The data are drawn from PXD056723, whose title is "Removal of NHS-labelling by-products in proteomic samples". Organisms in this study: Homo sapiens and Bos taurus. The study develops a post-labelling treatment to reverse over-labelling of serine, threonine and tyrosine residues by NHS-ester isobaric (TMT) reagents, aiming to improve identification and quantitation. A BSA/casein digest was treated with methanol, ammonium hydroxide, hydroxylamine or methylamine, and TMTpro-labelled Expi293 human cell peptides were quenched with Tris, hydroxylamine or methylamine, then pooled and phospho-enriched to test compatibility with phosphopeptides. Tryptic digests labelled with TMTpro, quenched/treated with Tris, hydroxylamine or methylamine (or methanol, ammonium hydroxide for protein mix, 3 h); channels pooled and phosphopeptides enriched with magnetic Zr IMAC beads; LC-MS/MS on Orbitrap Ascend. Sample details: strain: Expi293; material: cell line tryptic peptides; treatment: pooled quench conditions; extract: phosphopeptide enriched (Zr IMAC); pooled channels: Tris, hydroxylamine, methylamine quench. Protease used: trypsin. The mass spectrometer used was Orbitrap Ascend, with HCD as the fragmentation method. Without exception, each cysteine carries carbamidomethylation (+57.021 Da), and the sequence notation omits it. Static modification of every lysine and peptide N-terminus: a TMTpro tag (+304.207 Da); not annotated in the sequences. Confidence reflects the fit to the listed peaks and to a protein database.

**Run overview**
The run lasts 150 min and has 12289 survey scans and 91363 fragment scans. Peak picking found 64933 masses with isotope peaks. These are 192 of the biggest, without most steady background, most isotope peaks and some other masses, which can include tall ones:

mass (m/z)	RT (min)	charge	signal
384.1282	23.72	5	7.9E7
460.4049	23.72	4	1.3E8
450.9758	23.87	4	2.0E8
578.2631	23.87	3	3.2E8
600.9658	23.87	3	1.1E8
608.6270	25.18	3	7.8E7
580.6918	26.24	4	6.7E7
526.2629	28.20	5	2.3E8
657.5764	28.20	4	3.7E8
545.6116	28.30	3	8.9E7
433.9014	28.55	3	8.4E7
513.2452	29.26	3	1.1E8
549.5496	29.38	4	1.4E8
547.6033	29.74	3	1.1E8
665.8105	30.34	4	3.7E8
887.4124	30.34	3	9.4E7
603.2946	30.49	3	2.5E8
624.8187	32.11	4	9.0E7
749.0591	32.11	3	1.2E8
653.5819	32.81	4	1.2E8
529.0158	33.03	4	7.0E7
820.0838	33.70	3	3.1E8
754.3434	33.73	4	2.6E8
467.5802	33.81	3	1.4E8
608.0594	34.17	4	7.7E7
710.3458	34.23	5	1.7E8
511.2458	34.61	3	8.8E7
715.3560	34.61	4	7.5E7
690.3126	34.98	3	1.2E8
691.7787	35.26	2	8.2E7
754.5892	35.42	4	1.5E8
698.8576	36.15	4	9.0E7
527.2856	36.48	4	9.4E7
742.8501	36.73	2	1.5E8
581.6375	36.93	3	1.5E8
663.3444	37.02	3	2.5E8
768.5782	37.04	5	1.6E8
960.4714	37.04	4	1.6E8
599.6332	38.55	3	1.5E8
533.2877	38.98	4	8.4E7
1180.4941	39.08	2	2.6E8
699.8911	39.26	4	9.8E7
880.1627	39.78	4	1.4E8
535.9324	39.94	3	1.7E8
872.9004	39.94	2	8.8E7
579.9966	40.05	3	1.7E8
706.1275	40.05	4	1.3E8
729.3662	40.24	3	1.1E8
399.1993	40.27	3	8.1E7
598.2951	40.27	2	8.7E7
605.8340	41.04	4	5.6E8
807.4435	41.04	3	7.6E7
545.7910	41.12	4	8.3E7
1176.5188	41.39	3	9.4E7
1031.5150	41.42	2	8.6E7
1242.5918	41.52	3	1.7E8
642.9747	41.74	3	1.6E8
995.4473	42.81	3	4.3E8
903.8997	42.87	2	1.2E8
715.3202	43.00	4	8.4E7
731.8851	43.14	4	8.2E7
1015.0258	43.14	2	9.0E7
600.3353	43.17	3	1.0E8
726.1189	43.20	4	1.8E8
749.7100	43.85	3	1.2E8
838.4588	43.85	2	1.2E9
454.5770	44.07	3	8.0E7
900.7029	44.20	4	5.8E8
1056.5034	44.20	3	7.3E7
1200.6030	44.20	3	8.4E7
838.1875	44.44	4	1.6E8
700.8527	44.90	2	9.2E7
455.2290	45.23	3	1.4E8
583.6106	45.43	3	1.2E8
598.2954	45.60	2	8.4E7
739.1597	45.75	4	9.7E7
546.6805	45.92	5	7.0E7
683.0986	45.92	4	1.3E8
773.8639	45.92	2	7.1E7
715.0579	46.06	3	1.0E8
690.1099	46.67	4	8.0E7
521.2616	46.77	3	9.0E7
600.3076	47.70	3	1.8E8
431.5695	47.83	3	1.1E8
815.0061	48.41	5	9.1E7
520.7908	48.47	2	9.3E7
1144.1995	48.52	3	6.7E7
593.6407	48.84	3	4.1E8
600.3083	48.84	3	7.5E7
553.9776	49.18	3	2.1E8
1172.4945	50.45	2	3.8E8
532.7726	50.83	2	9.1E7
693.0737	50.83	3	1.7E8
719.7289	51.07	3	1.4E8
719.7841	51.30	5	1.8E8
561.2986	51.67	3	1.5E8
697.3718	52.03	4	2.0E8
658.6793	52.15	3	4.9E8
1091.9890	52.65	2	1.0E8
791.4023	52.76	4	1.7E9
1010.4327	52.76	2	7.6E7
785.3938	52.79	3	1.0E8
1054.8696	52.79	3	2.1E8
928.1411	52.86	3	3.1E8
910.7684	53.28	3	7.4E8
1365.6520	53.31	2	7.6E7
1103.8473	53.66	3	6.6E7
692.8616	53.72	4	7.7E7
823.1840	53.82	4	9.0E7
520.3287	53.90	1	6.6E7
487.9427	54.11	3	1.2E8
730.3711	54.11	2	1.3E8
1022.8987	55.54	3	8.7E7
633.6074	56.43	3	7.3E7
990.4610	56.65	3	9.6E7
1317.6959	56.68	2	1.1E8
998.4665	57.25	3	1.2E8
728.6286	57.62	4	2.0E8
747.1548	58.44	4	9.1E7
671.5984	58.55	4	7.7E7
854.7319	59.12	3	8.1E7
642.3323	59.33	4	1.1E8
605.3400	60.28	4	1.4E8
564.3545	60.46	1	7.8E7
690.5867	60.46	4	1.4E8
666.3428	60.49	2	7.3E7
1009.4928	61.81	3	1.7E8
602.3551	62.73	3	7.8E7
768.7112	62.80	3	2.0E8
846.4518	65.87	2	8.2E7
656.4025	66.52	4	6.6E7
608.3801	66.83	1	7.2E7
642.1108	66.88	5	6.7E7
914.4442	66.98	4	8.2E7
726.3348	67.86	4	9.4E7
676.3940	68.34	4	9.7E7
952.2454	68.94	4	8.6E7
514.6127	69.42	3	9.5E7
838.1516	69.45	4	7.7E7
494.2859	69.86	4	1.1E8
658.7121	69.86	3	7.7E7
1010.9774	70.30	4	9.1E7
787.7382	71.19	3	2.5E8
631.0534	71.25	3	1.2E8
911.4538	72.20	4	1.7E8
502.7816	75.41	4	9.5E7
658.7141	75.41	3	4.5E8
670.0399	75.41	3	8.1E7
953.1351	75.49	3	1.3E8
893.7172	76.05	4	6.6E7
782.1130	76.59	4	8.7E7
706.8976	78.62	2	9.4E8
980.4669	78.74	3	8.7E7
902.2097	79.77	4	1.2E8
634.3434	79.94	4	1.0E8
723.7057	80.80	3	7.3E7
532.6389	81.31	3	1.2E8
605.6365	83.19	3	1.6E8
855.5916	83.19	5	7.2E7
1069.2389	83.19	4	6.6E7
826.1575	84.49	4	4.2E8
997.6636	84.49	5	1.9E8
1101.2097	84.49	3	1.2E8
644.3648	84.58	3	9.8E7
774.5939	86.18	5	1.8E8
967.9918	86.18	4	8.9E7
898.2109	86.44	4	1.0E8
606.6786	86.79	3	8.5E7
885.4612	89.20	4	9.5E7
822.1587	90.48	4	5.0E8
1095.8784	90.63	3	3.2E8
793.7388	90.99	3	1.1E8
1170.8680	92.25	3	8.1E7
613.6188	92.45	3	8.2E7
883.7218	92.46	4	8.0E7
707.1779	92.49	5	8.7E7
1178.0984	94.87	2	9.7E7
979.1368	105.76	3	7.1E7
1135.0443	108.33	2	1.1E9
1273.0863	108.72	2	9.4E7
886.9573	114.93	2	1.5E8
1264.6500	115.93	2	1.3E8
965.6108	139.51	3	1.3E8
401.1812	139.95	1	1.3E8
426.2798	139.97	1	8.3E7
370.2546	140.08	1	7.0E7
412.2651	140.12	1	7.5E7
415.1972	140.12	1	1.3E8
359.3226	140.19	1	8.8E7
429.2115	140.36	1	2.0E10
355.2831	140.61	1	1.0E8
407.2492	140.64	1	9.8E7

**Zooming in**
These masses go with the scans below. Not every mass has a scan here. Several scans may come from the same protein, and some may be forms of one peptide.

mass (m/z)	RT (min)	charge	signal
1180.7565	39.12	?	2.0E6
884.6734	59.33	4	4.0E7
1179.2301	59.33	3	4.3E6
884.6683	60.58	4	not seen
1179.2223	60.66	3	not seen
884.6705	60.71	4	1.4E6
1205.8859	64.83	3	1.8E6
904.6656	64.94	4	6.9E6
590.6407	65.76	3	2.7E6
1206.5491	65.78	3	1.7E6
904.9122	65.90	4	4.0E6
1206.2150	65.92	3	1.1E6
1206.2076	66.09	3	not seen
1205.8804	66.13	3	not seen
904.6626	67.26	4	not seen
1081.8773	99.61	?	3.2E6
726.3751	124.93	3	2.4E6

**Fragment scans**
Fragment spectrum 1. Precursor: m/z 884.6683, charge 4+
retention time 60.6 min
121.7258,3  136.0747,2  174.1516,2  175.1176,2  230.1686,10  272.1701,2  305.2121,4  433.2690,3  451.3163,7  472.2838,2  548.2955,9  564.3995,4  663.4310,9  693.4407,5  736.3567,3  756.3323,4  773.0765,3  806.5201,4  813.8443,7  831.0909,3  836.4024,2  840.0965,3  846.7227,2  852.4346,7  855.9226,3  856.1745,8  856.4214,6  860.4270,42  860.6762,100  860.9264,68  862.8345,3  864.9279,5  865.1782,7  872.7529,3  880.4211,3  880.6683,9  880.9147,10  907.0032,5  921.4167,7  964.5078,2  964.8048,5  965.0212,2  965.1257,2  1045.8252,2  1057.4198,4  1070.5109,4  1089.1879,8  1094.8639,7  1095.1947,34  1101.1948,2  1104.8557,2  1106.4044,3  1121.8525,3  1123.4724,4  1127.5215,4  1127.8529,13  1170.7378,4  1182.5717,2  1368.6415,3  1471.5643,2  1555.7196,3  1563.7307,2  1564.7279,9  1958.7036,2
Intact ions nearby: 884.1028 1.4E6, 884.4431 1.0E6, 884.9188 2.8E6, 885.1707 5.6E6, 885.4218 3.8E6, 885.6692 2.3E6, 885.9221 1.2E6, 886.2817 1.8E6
Putative IDs:
* QNGSNDS[Phospho]DRYSDNEEDSKIELK	25%
* QNGSNDSDRYS[Phospho]DNEEDSKIELK	25%
* QNGSNDSDRY[Phospho]SDNEEDSKIELK	20%
* QNGS[Phospho]NDSDRYSDNEEDSKIELK	20%
Same sequence; the site is what is uncertain.
From: Lamina-associated polypeptide 2, isoforms beta/gamma (TMPO, P42167)
Matched peaks under the best match: 136.0747 (imm Y); 305.2121 (tag ion); 433.2690 (b1); 451.3163 (y1); 564.3995 (y2); 663.4310 (y6++); 693.4407 (y3); 806.5201 (y4); 872.7529 (y16+++); 880.4211 (prec-NH3++++); 880.6683 (prec-NH3++++ isotope); 880.9147 (prec-NH3++++ 2nd isotope); 907.0032 (y10++)

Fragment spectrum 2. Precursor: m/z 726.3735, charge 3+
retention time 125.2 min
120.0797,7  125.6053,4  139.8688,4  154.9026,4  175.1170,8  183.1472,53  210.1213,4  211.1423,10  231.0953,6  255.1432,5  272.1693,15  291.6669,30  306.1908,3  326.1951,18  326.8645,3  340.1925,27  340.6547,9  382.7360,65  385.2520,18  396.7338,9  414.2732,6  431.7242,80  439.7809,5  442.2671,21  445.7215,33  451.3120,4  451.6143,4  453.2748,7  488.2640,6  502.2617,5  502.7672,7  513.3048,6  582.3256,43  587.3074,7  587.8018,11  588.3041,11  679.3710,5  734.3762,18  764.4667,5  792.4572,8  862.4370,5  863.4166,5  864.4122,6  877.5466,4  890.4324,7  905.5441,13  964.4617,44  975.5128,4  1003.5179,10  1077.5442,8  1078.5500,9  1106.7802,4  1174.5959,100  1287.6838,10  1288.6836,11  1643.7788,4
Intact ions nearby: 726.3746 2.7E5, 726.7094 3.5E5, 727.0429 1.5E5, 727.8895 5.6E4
Putative IDs:
* HAS[Phospho]PILPITEFSDIPR	99%
From: Lamina-associated polypeptide 2, isoforms beta/gamma (TMPO, P42167)
Matched peaks: 120.0797 (imm F); 175.1170 (y1); 183.1472 (int PI-CO); 211.1423 (int PI); 231.0953 (int TE); 255.1432 (y2-NH3); 272.1693 (y2); 291.6669 (b3-H3PO4++); 340.1925 (b4-H3PO4++); 340.6547 (b3++); 385.2520 (y3); 396.7338 (b5-H3PO4++); 414.2732 (a1); 442.2671 (b1); 445.7215 (b5++); 453.2748 (b6-H3PO4++); 502.2617 (b6++); 513.3048 (b2); 582.3256 (b3-H3PO4); 587.3074 (y5); 587.8018 (y10++); 588.3041 (y10++ isotope); 679.3710 (b4-H3PO4); 734.3762 (y6); 792.4572 (b5-H3PO4); 862.4370 (a5); 863.4166 (y7); 864.4122 (y7 isotope); 890.4324 (b5); 905.5441 (b6-H3PO4); 964.4617 (y8); 1003.5179 (b6); 1077.5442 (y9); 1078.5500 (y9 isotope); 1174.5959 (y10); 1287.6838 (y11); 1288.6836 (y11 isotope)

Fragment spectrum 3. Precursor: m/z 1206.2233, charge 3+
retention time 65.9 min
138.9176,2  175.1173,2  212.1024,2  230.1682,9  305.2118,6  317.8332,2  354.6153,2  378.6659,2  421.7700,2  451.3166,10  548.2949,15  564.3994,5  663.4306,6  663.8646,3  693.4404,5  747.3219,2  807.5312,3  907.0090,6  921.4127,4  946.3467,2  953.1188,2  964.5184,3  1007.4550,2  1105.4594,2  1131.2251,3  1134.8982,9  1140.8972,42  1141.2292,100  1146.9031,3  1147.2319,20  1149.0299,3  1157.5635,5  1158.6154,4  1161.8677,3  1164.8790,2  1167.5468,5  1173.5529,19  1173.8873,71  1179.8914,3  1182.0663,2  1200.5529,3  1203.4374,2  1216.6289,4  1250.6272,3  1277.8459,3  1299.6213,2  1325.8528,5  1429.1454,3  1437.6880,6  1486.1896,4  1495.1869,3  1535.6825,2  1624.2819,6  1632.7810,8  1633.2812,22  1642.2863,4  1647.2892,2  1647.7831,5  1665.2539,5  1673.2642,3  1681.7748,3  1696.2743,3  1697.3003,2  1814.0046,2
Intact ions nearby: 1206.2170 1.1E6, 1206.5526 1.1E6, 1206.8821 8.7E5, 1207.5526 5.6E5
Putative IDs:
* QN[Deamidated]GSNDSDRY[Phospho]S[Phospho]DNEEDSKIELK	90%
From: Lamina-associated polypeptide 2, isoforms beta/gamma (TMPO, P42167)
Matched peaks: 305.2118 (tag ion); 451.3166 (y1); 548.2949 (b2); 564.3994 (y2); 663.4306 (y6++); 693.4404 (y3); 907.0090 (y10++); 921.4127 (b6); 964.5184 (y11++); 1105.4594 (b8-H2O); 1173.5529 (prec-H3PO4+++); 1173.8873 (prec-H3PO4+++ isotope); 1299.6213 (y16-H3PO4++); 1325.8528 (y6); 1486.1896 (y20-H3PO4++)

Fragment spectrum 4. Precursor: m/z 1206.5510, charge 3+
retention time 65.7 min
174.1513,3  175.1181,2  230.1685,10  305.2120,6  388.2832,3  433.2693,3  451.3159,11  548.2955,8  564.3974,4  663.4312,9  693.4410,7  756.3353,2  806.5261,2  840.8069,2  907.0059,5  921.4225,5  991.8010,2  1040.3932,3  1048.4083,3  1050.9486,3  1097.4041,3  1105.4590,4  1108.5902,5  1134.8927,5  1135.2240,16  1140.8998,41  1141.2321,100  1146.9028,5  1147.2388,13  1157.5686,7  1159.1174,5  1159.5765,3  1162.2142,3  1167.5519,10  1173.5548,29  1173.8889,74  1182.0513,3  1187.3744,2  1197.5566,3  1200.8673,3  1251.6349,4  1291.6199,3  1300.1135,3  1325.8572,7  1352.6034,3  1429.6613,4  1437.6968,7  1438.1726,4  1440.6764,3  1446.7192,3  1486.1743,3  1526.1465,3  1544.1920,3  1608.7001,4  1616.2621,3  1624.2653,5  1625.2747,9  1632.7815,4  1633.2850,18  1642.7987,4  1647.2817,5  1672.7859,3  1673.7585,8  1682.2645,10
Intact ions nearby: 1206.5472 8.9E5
Putative IDs:
* QN[Deamidated]GS[Phospho]NDS[Phospho]DRYSDNEEDSKIELK at M+1	85%
From: Lamina-associated polypeptide 2, isoforms beta/gamma (TMPO, P42167)
Matched peaks: 305.2120 (tag ion); 433.2693 (b1); 451.3159 (y1); 548.2955 (b2); 564.3974 (y2); 663.4312 (y6++); 693.4410 (y3); 806.5261 (y4); 907.0059 (y10++); 1097.4041 (b16-H3PO4++); 1173.5548 (prec-H3PO4+++); 1173.8889 (prec-H3PO4+++ isotope); 1300.1135 (y16-NH3++); 1325.8572 (y6); 1486.1743 (y20-H3PO4++)

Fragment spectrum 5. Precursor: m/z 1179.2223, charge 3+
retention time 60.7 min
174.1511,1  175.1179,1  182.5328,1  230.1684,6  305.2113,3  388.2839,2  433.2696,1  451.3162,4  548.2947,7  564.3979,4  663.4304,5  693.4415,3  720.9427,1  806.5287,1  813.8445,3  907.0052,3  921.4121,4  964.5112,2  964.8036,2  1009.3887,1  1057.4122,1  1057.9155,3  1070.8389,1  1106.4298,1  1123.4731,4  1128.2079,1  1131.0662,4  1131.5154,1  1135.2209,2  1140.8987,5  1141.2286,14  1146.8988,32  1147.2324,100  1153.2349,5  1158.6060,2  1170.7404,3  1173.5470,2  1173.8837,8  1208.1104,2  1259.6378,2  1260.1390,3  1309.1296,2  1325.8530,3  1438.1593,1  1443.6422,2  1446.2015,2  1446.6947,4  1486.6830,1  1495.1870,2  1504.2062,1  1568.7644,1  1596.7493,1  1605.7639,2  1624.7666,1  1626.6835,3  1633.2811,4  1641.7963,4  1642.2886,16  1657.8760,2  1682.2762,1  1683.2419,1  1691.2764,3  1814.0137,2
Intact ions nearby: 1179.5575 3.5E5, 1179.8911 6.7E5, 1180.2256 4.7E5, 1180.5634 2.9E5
Relative to scan 3, this peptide measures about 81.00 Da lighter. The peaks in common include scan 3's y1, y2, y3, y6, y6++, y10++ and y11++.
Putative IDs:
* QNGSNDSDRYS[Phospho]DNEEDSKIELK	70%
* QNGSNDS[Phospho]DRYSDNEEDSKIELK	20%
Same sequence; the site is what is uncertain.
From: Lamina-associated polypeptide 2, isoforms beta/gamma (TMPO, P42167)
Matched peaks under the best match: 305.2113 (tag ion); 433.2696 (b1); 451.3162 (y1); 564.3979 (y2); 663.4304 (y6++); 693.4415 (y3); 720.9427 (y7++); 806.5287 (y4); 907.0052 (y10++); 964.5112 (y11++); 1158.6060 (y14-H3PO4++); 1173.5470 (prec-NH3+++); 1259.6378 (y16-H3PO4++); 1260.1390 (y16-H3PO4++ isotope); 1325.8530 (y6); 1446.2015 (y20-H3PO4++); 1446.6947 (y20-H3PO4++ isotope); 1486.6830 (y20-NH3++); 1495.1870 (y20++)

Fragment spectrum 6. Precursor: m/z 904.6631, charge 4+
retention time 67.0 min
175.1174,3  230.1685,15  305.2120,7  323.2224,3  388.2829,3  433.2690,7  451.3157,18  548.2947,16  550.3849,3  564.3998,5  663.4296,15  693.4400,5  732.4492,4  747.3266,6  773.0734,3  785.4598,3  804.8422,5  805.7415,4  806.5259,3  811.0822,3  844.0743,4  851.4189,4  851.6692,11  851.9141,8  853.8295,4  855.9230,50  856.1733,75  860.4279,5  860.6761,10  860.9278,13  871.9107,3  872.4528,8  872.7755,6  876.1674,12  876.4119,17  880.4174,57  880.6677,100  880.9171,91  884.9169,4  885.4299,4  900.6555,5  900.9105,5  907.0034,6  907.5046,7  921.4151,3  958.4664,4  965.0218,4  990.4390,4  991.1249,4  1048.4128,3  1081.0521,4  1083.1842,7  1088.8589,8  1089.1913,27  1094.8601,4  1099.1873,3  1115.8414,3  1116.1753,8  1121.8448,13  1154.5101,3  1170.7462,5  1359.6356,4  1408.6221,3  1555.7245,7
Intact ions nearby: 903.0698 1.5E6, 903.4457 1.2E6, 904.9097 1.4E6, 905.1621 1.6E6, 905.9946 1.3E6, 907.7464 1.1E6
Putative IDs:
* QNGS[Phospho]NDS[Phospho]DRYSDNEEDSKIELK	20%
* QNGSNDS[Phospho]DRYS[Phospho]DNEEDSKIELK	20%
* QNGS[Phospho]NDSDRYS[Phospho]DNEEDSKIELK	15%
* QNGSNDSDRY[Phospho]S[Phospho]DNEEDSKIELK	15%
Same sequence; the site is what is uncertain.
From: Lamina-associated polypeptide 2, isoforms beta/gamma (TMPO, P42167), if the peptide is right
Matched peaks under the best match: 305.2120 (tag ion); 433.2690 (b1); 451.3157 (y1); 564.3998 (y2); 663.4296 (y6++); 693.4400 (y3); 785.4598 (y8++); 806.5259 (y4); 907.0034 (y10++); 907.5046 (y10++ isotope); 1081.0521 (y13-NH3++)

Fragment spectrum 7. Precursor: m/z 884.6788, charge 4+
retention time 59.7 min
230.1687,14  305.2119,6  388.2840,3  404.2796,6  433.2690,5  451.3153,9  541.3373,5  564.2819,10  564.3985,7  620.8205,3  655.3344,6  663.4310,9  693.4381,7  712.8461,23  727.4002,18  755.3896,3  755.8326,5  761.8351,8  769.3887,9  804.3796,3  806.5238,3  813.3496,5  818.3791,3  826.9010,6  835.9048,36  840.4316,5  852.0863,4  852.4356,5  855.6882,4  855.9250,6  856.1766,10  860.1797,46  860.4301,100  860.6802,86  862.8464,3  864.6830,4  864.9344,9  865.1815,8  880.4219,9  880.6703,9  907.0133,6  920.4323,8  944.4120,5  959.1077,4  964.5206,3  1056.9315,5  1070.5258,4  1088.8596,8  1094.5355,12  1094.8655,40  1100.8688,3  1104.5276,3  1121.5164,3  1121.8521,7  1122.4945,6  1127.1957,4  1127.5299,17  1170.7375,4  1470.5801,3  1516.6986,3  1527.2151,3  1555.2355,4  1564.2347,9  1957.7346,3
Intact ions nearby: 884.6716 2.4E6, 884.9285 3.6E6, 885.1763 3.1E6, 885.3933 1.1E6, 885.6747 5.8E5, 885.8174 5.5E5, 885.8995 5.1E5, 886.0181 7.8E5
Against scan 3, the neutral mass is about 80.96 Da lighter. Shared peaks include that scan's y1, y2, y3, y6++, y10++ and y11++.
Putative IDs:
* QNGSNDSDRYS[Phospho]DNEEDSKIELK	80%
* QNGSNDS[Phospho]DRYSDNEEDSKIELK	10%
Same sequence; the site is what is uncertain.
From: Lamina-associated polypeptide 2, isoforms beta/gamma (TMPO, P42167)
Matched peaks under the best match: 305.2119 (tag ion); 433.2690 (b1); 451.3153 (y1); 564.3985 (y2); 663.4310 (y6++); 693.4381 (y3); 755.8326 (b11-H3PO4++); 806.5238 (y4); 813.3496 (b12-H3PO4++); 860.1797 (prec-H3PO4++++); 860.4301 (prec-H3PO4++++ isotope); 860.6802 (prec-H3PO4++++ 2nd isotope); 880.4219 (prec-NH3++++); 880.6703 (prec-NH3++++ isotope); 907.0133 (y10++); 920.4323 (b6); 964.5206 (y11++); 1056.9315 (b16-H3PO4++); 1122.4945 (b8)

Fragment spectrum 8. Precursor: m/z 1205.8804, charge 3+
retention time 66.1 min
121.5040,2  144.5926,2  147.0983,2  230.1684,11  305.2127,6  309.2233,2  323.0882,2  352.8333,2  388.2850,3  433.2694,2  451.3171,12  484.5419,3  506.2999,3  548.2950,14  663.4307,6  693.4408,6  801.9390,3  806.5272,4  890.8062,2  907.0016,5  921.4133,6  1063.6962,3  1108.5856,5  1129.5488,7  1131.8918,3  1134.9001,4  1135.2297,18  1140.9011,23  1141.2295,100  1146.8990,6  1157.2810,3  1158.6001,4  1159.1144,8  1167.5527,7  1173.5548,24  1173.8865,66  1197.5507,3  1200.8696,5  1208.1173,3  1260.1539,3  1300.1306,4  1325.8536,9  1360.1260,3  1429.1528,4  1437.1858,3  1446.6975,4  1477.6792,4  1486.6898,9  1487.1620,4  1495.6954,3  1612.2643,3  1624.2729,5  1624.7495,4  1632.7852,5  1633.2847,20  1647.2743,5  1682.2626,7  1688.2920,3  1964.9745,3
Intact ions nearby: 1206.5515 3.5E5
Putative IDs:
* QNGSNDS[Phospho]DRYS[Phospho]DNEEDSKIELK	40%
* QNGS[Phospho]NDSDRYS[Phospho]DNEEDSKIELK	35%
* QNGS[Phospho]NDS[Phospho]DRYSDNEEDSKIELK	5%
* QNGSNDS[Phospho]DRY[Phospho]SDNEEDSKIELK	5%
Same sequence; the site is what is uncertain.
From: Lamina-associated polypeptide 2, isoforms beta/gamma (TMPO, P42167)
Matched peaks under the best match: 305.2127 (tag ion); 433.2694 (b1); 451.3171 (y1); 663.4307 (y6++); 693.4408 (y3); 806.5272 (y4); 907.0016 (y10++); 1129.5488 (y13++); 1158.6001 (y14-H3PO4++); 1325.8536 (y6)

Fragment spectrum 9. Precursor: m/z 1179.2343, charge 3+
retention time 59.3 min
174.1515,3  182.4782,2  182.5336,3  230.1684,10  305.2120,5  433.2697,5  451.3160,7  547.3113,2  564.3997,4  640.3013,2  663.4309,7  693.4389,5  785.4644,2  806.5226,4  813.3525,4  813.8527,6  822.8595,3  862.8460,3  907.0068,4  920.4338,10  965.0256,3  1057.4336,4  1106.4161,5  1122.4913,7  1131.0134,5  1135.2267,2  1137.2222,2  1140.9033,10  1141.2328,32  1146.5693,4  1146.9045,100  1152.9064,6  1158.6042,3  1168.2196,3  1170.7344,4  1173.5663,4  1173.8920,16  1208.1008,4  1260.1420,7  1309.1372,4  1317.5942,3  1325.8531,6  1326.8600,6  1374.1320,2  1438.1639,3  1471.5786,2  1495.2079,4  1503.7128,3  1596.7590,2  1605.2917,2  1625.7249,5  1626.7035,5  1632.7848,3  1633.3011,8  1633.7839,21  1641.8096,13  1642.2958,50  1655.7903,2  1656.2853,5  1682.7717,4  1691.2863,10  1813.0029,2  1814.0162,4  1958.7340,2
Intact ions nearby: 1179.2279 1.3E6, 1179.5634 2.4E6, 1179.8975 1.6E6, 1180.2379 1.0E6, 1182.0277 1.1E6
Compared with scan 3, this peptide measures about 80.97 Da lighter. Shared peaks include scan 3's y1, y2, y3, y6, y6++ and y10++.
Putative IDs:
* QNGSNDSDRYS[Phospho]DNEEDSKIELK	95%
From: Lamina-associated polypeptide 2, isoforms beta/gamma (TMPO, P42167)
Matched peaks: 305.2120 (tag ion); 433.2697 (b1); 451.3160 (y1); 547.3113 (b2); 564.3997 (y2); 663.4309 (y6++); 693.4389 (y3); 785.4644 (y8++); 806.5226 (y4); 813.3525 (b12-H3PO4++); 813.8527 (b12-H3PO4++ isotope); 907.0068 (y10++); 920.4338 (b6); 1122.4913 (b8); 1146.5693 (prec-H3PO4+++); 1158.6042 (y14-H3PO4++); 1325.8531 (y6); 1326.8600 (y6 isotope); 1813.0029 (y10); 1814.0162 (y10 isotope)

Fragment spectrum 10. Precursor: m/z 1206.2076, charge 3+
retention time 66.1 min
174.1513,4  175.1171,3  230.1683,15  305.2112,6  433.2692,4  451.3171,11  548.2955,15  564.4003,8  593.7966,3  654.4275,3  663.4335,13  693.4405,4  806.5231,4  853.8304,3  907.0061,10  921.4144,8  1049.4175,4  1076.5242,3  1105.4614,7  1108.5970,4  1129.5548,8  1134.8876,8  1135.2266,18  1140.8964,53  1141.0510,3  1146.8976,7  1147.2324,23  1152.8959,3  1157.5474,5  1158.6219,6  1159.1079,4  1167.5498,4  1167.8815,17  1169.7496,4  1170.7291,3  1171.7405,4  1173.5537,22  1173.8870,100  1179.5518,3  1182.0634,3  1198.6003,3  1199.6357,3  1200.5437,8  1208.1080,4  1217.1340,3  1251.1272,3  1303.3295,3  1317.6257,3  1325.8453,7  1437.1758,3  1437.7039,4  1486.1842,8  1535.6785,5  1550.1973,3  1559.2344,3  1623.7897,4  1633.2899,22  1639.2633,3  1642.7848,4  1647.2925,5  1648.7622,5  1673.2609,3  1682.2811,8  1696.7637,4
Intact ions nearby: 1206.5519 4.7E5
The same precursor as scan 3 and at about the same time. A modification may sit on another residue here, which would move the fragments between the two sites. The peaks in common include that scan's b2, y1, y2, y3, y6, y6++ and y10++.
Putative IDs:
* QN[Deamidated]GS[Phospho]NDSDRY[Phospho]SDNEEDSKIELK	90%
From: Lamina-associated polypeptide 2, isoforms beta/gamma (TMPO, P42167)
Matched peaks: 305.2112 (tag ion); 433.2692 (b1); 451.3171 (y1); 548.2955 (b2); 564.4003 (y2); 654.4275 (y6-H2O++); 663.4335 (y6++); 693.4405 (y3); 806.5231 (y4); 853.8304 (b12-H3PO4++); 907.0061 (y10++); 1105.4614 (b8-H3PO4); 1129.5548 (y13++); 1173.5537 (prec-H3PO4+++); 1198.6003 (y14-H2O++); 1200.5437 (prec-NH3+++); 1325.8453 (y6); 1486.1842 (y20-H3PO4++)

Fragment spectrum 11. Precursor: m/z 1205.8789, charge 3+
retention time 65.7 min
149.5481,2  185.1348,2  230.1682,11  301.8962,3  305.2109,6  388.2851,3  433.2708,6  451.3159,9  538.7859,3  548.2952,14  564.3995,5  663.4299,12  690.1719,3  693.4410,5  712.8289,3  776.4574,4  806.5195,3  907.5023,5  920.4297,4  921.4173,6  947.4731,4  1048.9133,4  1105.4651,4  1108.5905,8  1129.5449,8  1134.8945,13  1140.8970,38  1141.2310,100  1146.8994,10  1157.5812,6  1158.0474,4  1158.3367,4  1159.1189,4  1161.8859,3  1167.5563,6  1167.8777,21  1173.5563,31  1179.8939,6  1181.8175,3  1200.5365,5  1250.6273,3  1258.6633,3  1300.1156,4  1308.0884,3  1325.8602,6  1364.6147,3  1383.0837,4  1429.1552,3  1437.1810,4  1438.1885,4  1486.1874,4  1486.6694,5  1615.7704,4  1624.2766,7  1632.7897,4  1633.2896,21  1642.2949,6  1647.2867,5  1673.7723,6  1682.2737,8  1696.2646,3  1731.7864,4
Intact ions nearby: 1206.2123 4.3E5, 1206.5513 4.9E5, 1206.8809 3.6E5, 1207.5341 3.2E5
Putative IDs:
* QNGSNDS[Phospho]DRYS[Phospho]DNEEDSKIELK	45%
* QNGSNDSDRY[Phospho]S[Phospho]DNEEDSKIELK	25%
* QNGSNDS[Phospho]DRY[Phospho]SDNEEDSKIELK	15%
Same sequence; the site is what is uncertain.
From: Lamina-associated polypeptide 2, isoforms beta/gamma (TMPO, P42167)
Matched peaks under the best match: 305.2109 (tag ion); 433.2708 (b1); 451.3159 (y1); 564.3995 (y2); 663.4299 (y6++); 693.4410 (y3); 776.4574 (y8-H2O++); 806.5195 (y4); 920.4297 (b6); 1129.5449 (y13++); 1325.8602 (y6); 1486.1874 (y20-H3PO4++)

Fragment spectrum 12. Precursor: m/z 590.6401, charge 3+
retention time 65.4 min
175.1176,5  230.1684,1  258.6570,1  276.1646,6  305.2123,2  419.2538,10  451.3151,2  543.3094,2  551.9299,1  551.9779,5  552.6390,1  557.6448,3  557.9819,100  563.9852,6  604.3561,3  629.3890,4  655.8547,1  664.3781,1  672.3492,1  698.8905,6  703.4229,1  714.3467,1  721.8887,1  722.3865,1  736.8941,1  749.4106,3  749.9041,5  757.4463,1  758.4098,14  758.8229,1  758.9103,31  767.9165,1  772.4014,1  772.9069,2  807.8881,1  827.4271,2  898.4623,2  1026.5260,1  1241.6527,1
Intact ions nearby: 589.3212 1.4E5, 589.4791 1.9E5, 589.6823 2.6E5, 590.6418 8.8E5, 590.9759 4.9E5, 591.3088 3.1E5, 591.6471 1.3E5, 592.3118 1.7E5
Putative IDs:
* GGPLQALTRES[Phospho]TR	90%
* GGPLQALT[Phospho]RESTR	5%
Same sequence; the site is what is uncertain.
From: Lamina-associated polypeptide 2, isoforms beta/gamma (TMPO, P42167)
Matched peaks under the best match: 175.1176 (y1); 276.1646 (y2); 305.2123 (tag ion); 419.2538 (b2); 557.9819 (prec-H3PO4+++); 629.3890 (b4); 655.8547 (y12-H3PO4++); 664.3781 (b10++); 698.8905 (b11-H3PO4++); 749.4106 (b12-H3PO4++); 757.4463 (b5)

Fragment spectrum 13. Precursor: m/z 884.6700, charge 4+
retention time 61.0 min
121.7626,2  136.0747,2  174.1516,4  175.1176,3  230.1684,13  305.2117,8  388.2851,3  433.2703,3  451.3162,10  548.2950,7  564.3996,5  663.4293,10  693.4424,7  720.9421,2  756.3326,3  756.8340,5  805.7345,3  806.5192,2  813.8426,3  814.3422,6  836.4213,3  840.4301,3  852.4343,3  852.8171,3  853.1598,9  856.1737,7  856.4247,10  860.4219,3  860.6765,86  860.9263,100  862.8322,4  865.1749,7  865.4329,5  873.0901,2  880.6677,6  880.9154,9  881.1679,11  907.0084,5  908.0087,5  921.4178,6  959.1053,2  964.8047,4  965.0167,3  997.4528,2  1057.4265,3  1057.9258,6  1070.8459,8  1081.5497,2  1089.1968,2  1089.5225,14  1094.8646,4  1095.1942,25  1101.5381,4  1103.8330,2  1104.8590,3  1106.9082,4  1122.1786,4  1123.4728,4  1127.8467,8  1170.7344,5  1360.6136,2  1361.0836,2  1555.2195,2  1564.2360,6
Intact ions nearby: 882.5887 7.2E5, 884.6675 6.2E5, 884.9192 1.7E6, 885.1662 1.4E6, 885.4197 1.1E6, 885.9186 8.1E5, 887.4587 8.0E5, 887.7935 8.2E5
Putative IDs:
* QNGSNDS[Phospho]DRYSDNEEDSKIELK	25%
* QNGSNDSDRY[Phospho]SDNEEDSKIELK	25%
* QNGSNDSDRYS[Phospho]DNEEDSKIELK	20%
* QNGS[Phospho]NDSDRYSDNEEDSKIELK	15%
Same sequence; the site is what is uncertain.
From: Lamina-associated polypeptide 2, isoforms beta/gamma (TMPO, P42167)
Matched peaks under the best match: 136.0747 (imm Y); 305.2117 (tag ion); 433.2703 (b1); 451.3162 (y1); 564.3996 (y2); 663.4293 (y6++); 693.4424 (y3); 720.9421 (y7++); 806.5192 (y4); 907.0084 (y10++)

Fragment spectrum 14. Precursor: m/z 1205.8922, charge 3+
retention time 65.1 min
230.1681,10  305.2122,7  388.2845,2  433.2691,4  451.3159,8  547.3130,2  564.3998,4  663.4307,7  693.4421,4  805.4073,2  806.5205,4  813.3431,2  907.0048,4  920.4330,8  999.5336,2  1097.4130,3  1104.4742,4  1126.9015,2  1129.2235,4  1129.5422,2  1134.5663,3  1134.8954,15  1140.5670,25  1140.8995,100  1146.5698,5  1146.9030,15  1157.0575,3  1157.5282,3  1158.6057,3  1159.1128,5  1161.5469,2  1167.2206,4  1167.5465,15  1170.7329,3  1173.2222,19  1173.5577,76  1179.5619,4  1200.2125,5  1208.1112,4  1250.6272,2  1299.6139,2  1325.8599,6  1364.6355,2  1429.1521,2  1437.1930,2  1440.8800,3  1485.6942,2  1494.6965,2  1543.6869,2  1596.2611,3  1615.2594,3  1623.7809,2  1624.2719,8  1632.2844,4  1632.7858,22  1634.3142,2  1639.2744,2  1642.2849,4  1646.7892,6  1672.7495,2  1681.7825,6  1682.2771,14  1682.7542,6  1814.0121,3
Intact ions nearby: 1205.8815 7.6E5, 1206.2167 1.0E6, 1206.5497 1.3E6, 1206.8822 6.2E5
Compared with scan 9, this peptide measures about 79.97 Da heavier. Recurring here: scan 9's b6, y1, y2, y3, y4, y6, y6++ and y10++.
Putative IDs:
* QNGSNDS[Phospho]DRYS[Phospho]DNEEDSKIELK	85%
* QNGSNDS[Phospho]DRY[Phospho]SDNEEDSKIELK	10%
Same sequence; the site is what is uncertain.
From: Lamina-associated polypeptide 2, isoforms beta/gamma (TMPO, P42167)
Matched peaks under the best match: 305.2122 (tag ion); 433.2691 (b1); 451.3159 (y1); 547.3130 (b2); 564.3998 (y2); 663.4307 (y6++); 693.4421 (y3); 805.4073 (b5); 806.5205 (y4); 907.0048 (y10++); 920.4330 (b6); 1104.4742 (b8-H3PO4); 1129.5422 (y13++); 1158.6057 (y14-H3PO4++); 1159.1128 (y14-H3PO4++ isotope); 1173.2222 (prec-H3PO4+++); 1173.5577 (prec-H3PO4+++ isotope); 1200.2125 (prec-NH3+++); 1299.6139 (y16-H3PO4++); 1325.8599 (y6); 1440.8800 (y7)

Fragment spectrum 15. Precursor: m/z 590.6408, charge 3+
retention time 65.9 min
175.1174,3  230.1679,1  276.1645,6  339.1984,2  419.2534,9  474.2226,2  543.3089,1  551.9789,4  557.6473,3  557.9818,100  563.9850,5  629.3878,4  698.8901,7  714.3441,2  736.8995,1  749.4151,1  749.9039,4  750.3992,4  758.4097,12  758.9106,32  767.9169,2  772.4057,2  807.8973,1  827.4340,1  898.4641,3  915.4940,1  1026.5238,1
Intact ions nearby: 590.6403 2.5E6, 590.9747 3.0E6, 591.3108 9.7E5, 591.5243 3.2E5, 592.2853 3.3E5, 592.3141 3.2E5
Same precursor as scan 12 and at about the same time. Recurring here: scan 12's b2, b4, y1 and y2.
Putative IDs:
* GGPLQALTRES[Phospho]TR	85%
* GGPLQALT[Phospho]RESTR	10%
Same sequence; the site is what is uncertain.
From: Lamina-associated polypeptide 2, isoforms beta/gamma (TMPO, P42167)
Matched peaks under the best match: 175.1174 (y1); 276.1645 (y2); 419.2534 (b2); 474.2226 (y4-H3PO4); 557.9818 (prec-H3PO4+++); 629.3878 (b4); 698.8901 (b11-H3PO4++); 749.4151 (b12-H3PO4++); 915.4940 (y8-H3PO4)

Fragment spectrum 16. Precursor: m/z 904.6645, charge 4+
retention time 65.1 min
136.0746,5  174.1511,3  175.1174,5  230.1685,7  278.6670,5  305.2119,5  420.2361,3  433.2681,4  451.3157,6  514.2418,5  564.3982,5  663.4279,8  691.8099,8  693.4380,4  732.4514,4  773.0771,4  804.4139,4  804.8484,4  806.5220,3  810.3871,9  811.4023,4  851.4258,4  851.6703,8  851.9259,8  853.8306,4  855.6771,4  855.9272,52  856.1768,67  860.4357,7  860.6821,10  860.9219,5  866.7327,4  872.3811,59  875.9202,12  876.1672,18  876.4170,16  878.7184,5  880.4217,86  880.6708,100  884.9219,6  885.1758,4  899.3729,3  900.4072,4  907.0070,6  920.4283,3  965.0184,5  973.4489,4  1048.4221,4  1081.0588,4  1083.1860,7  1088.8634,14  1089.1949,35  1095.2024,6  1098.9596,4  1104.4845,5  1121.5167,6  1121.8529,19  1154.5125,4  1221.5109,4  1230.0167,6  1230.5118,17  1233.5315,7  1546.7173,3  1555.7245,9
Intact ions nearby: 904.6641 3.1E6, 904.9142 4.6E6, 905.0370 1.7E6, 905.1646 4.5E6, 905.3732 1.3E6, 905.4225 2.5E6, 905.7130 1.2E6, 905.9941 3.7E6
Same neutral mass as scan 14, in a different charge state and at about the same time. Shared peaks include scan 14's b1, b6, y1, y2, y3, y4, y6++ and y10++.
Putative IDs:
* QNGSNDS[Phospho]DRYS[Phospho]DNEEDSKIELK	50%
* QNGSNDS[Phospho]DRY[Phospho]SDNEEDSKIELK	25%
* QNGSNDSDRY[Phospho]S[Phospho]DNEEDSKIELK	10%
Same sequence; the site is what is uncertain.
From: Lamina-associated polypeptide 2, isoforms beta/gamma (TMPO, P42167)
Matched peaks under the best match: 136.0746 (imm Y); 305.2119 (tag ion); 433.2681 (b1); 451.3157 (y1); 564.3982 (y2); 663.4279 (y6++); 693.4380 (y3); 806.5220 (y4); 900.4072 (prec-NH3++++); 907.0070 (y10++); 920.4283 (b6); 1104.4845 (b8-H3PO4)

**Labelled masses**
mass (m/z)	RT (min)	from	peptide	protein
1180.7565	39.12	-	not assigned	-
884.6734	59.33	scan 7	QNGSNDSDRYS[Phospho]DNEEDSKIELK (site uncertain)	TMPO
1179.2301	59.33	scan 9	QNGSNDSDRYS[Phospho]DNEEDSKIELK	TMPO
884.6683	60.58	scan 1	QNGSNDS[Phospho]DRYSDNEEDSKIELK (site uncertain)	TMPO
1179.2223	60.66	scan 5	QNGSNDSDRYS[Phospho]DNEEDSKIELK (site uncertain)	TMPO
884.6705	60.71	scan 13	QNGSNDS[Phospho]DRYSDNEEDSKIELK (site uncertain)	TMPO
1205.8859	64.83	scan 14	QNGSNDS[Phospho]DRYS[Phospho]DNEEDSKIELK (site uncertain)	TMPO
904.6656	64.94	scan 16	QNGSNDS[Phospho]DRYS[Phospho]DNEEDSKIELK (site uncertain)	TMPO
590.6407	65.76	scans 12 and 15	GGPLQALTRES[Phospho]TR (site uncertain)	TMPO
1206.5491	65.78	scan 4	QN[Deamidated]GS[Phospho]NDS[Phospho]DRYSDNEEDSKIELK at M+1	TMPO
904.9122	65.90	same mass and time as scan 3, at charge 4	QN[Deamidated]GSNDSDRY[Phospho]S[Phospho]DNEEDSKIELK	TMPO
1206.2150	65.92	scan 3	QN[Deamidated]GSNDSDRY[Phospho]S[Phospho]DNEEDSKIELK	TMPO
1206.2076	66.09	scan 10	QN[Deamidated]GS[Phospho]NDSDRY[Phospho]SDNEEDSKIELK	TMPO
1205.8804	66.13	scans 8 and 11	QNGSNDS[Phospho]DRYS[Phospho]DNEEDSKIELK (site uncertain)	TMPO
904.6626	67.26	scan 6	QNGS[Phospho]NDS[Phospho]DRYSDNEEDSKIELK (only a guess)	TMPO, if the peptide is right
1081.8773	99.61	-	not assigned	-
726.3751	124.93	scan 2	HAS[Phospho]PILPITEFSDIPR	TMPO

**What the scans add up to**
- Scans 1, 2, 3, 4, 5, 7, 8, 9, 10, 11, 12, 13, 14, 15 and 16: 3 peptides of Lamina-associated polypeptide 2, isoforms beta/gamma (TMPO, P42167). These scans cover residues 174-195, 240-252 and 304-319 of its 454 residues. Scan 6 may belong here too.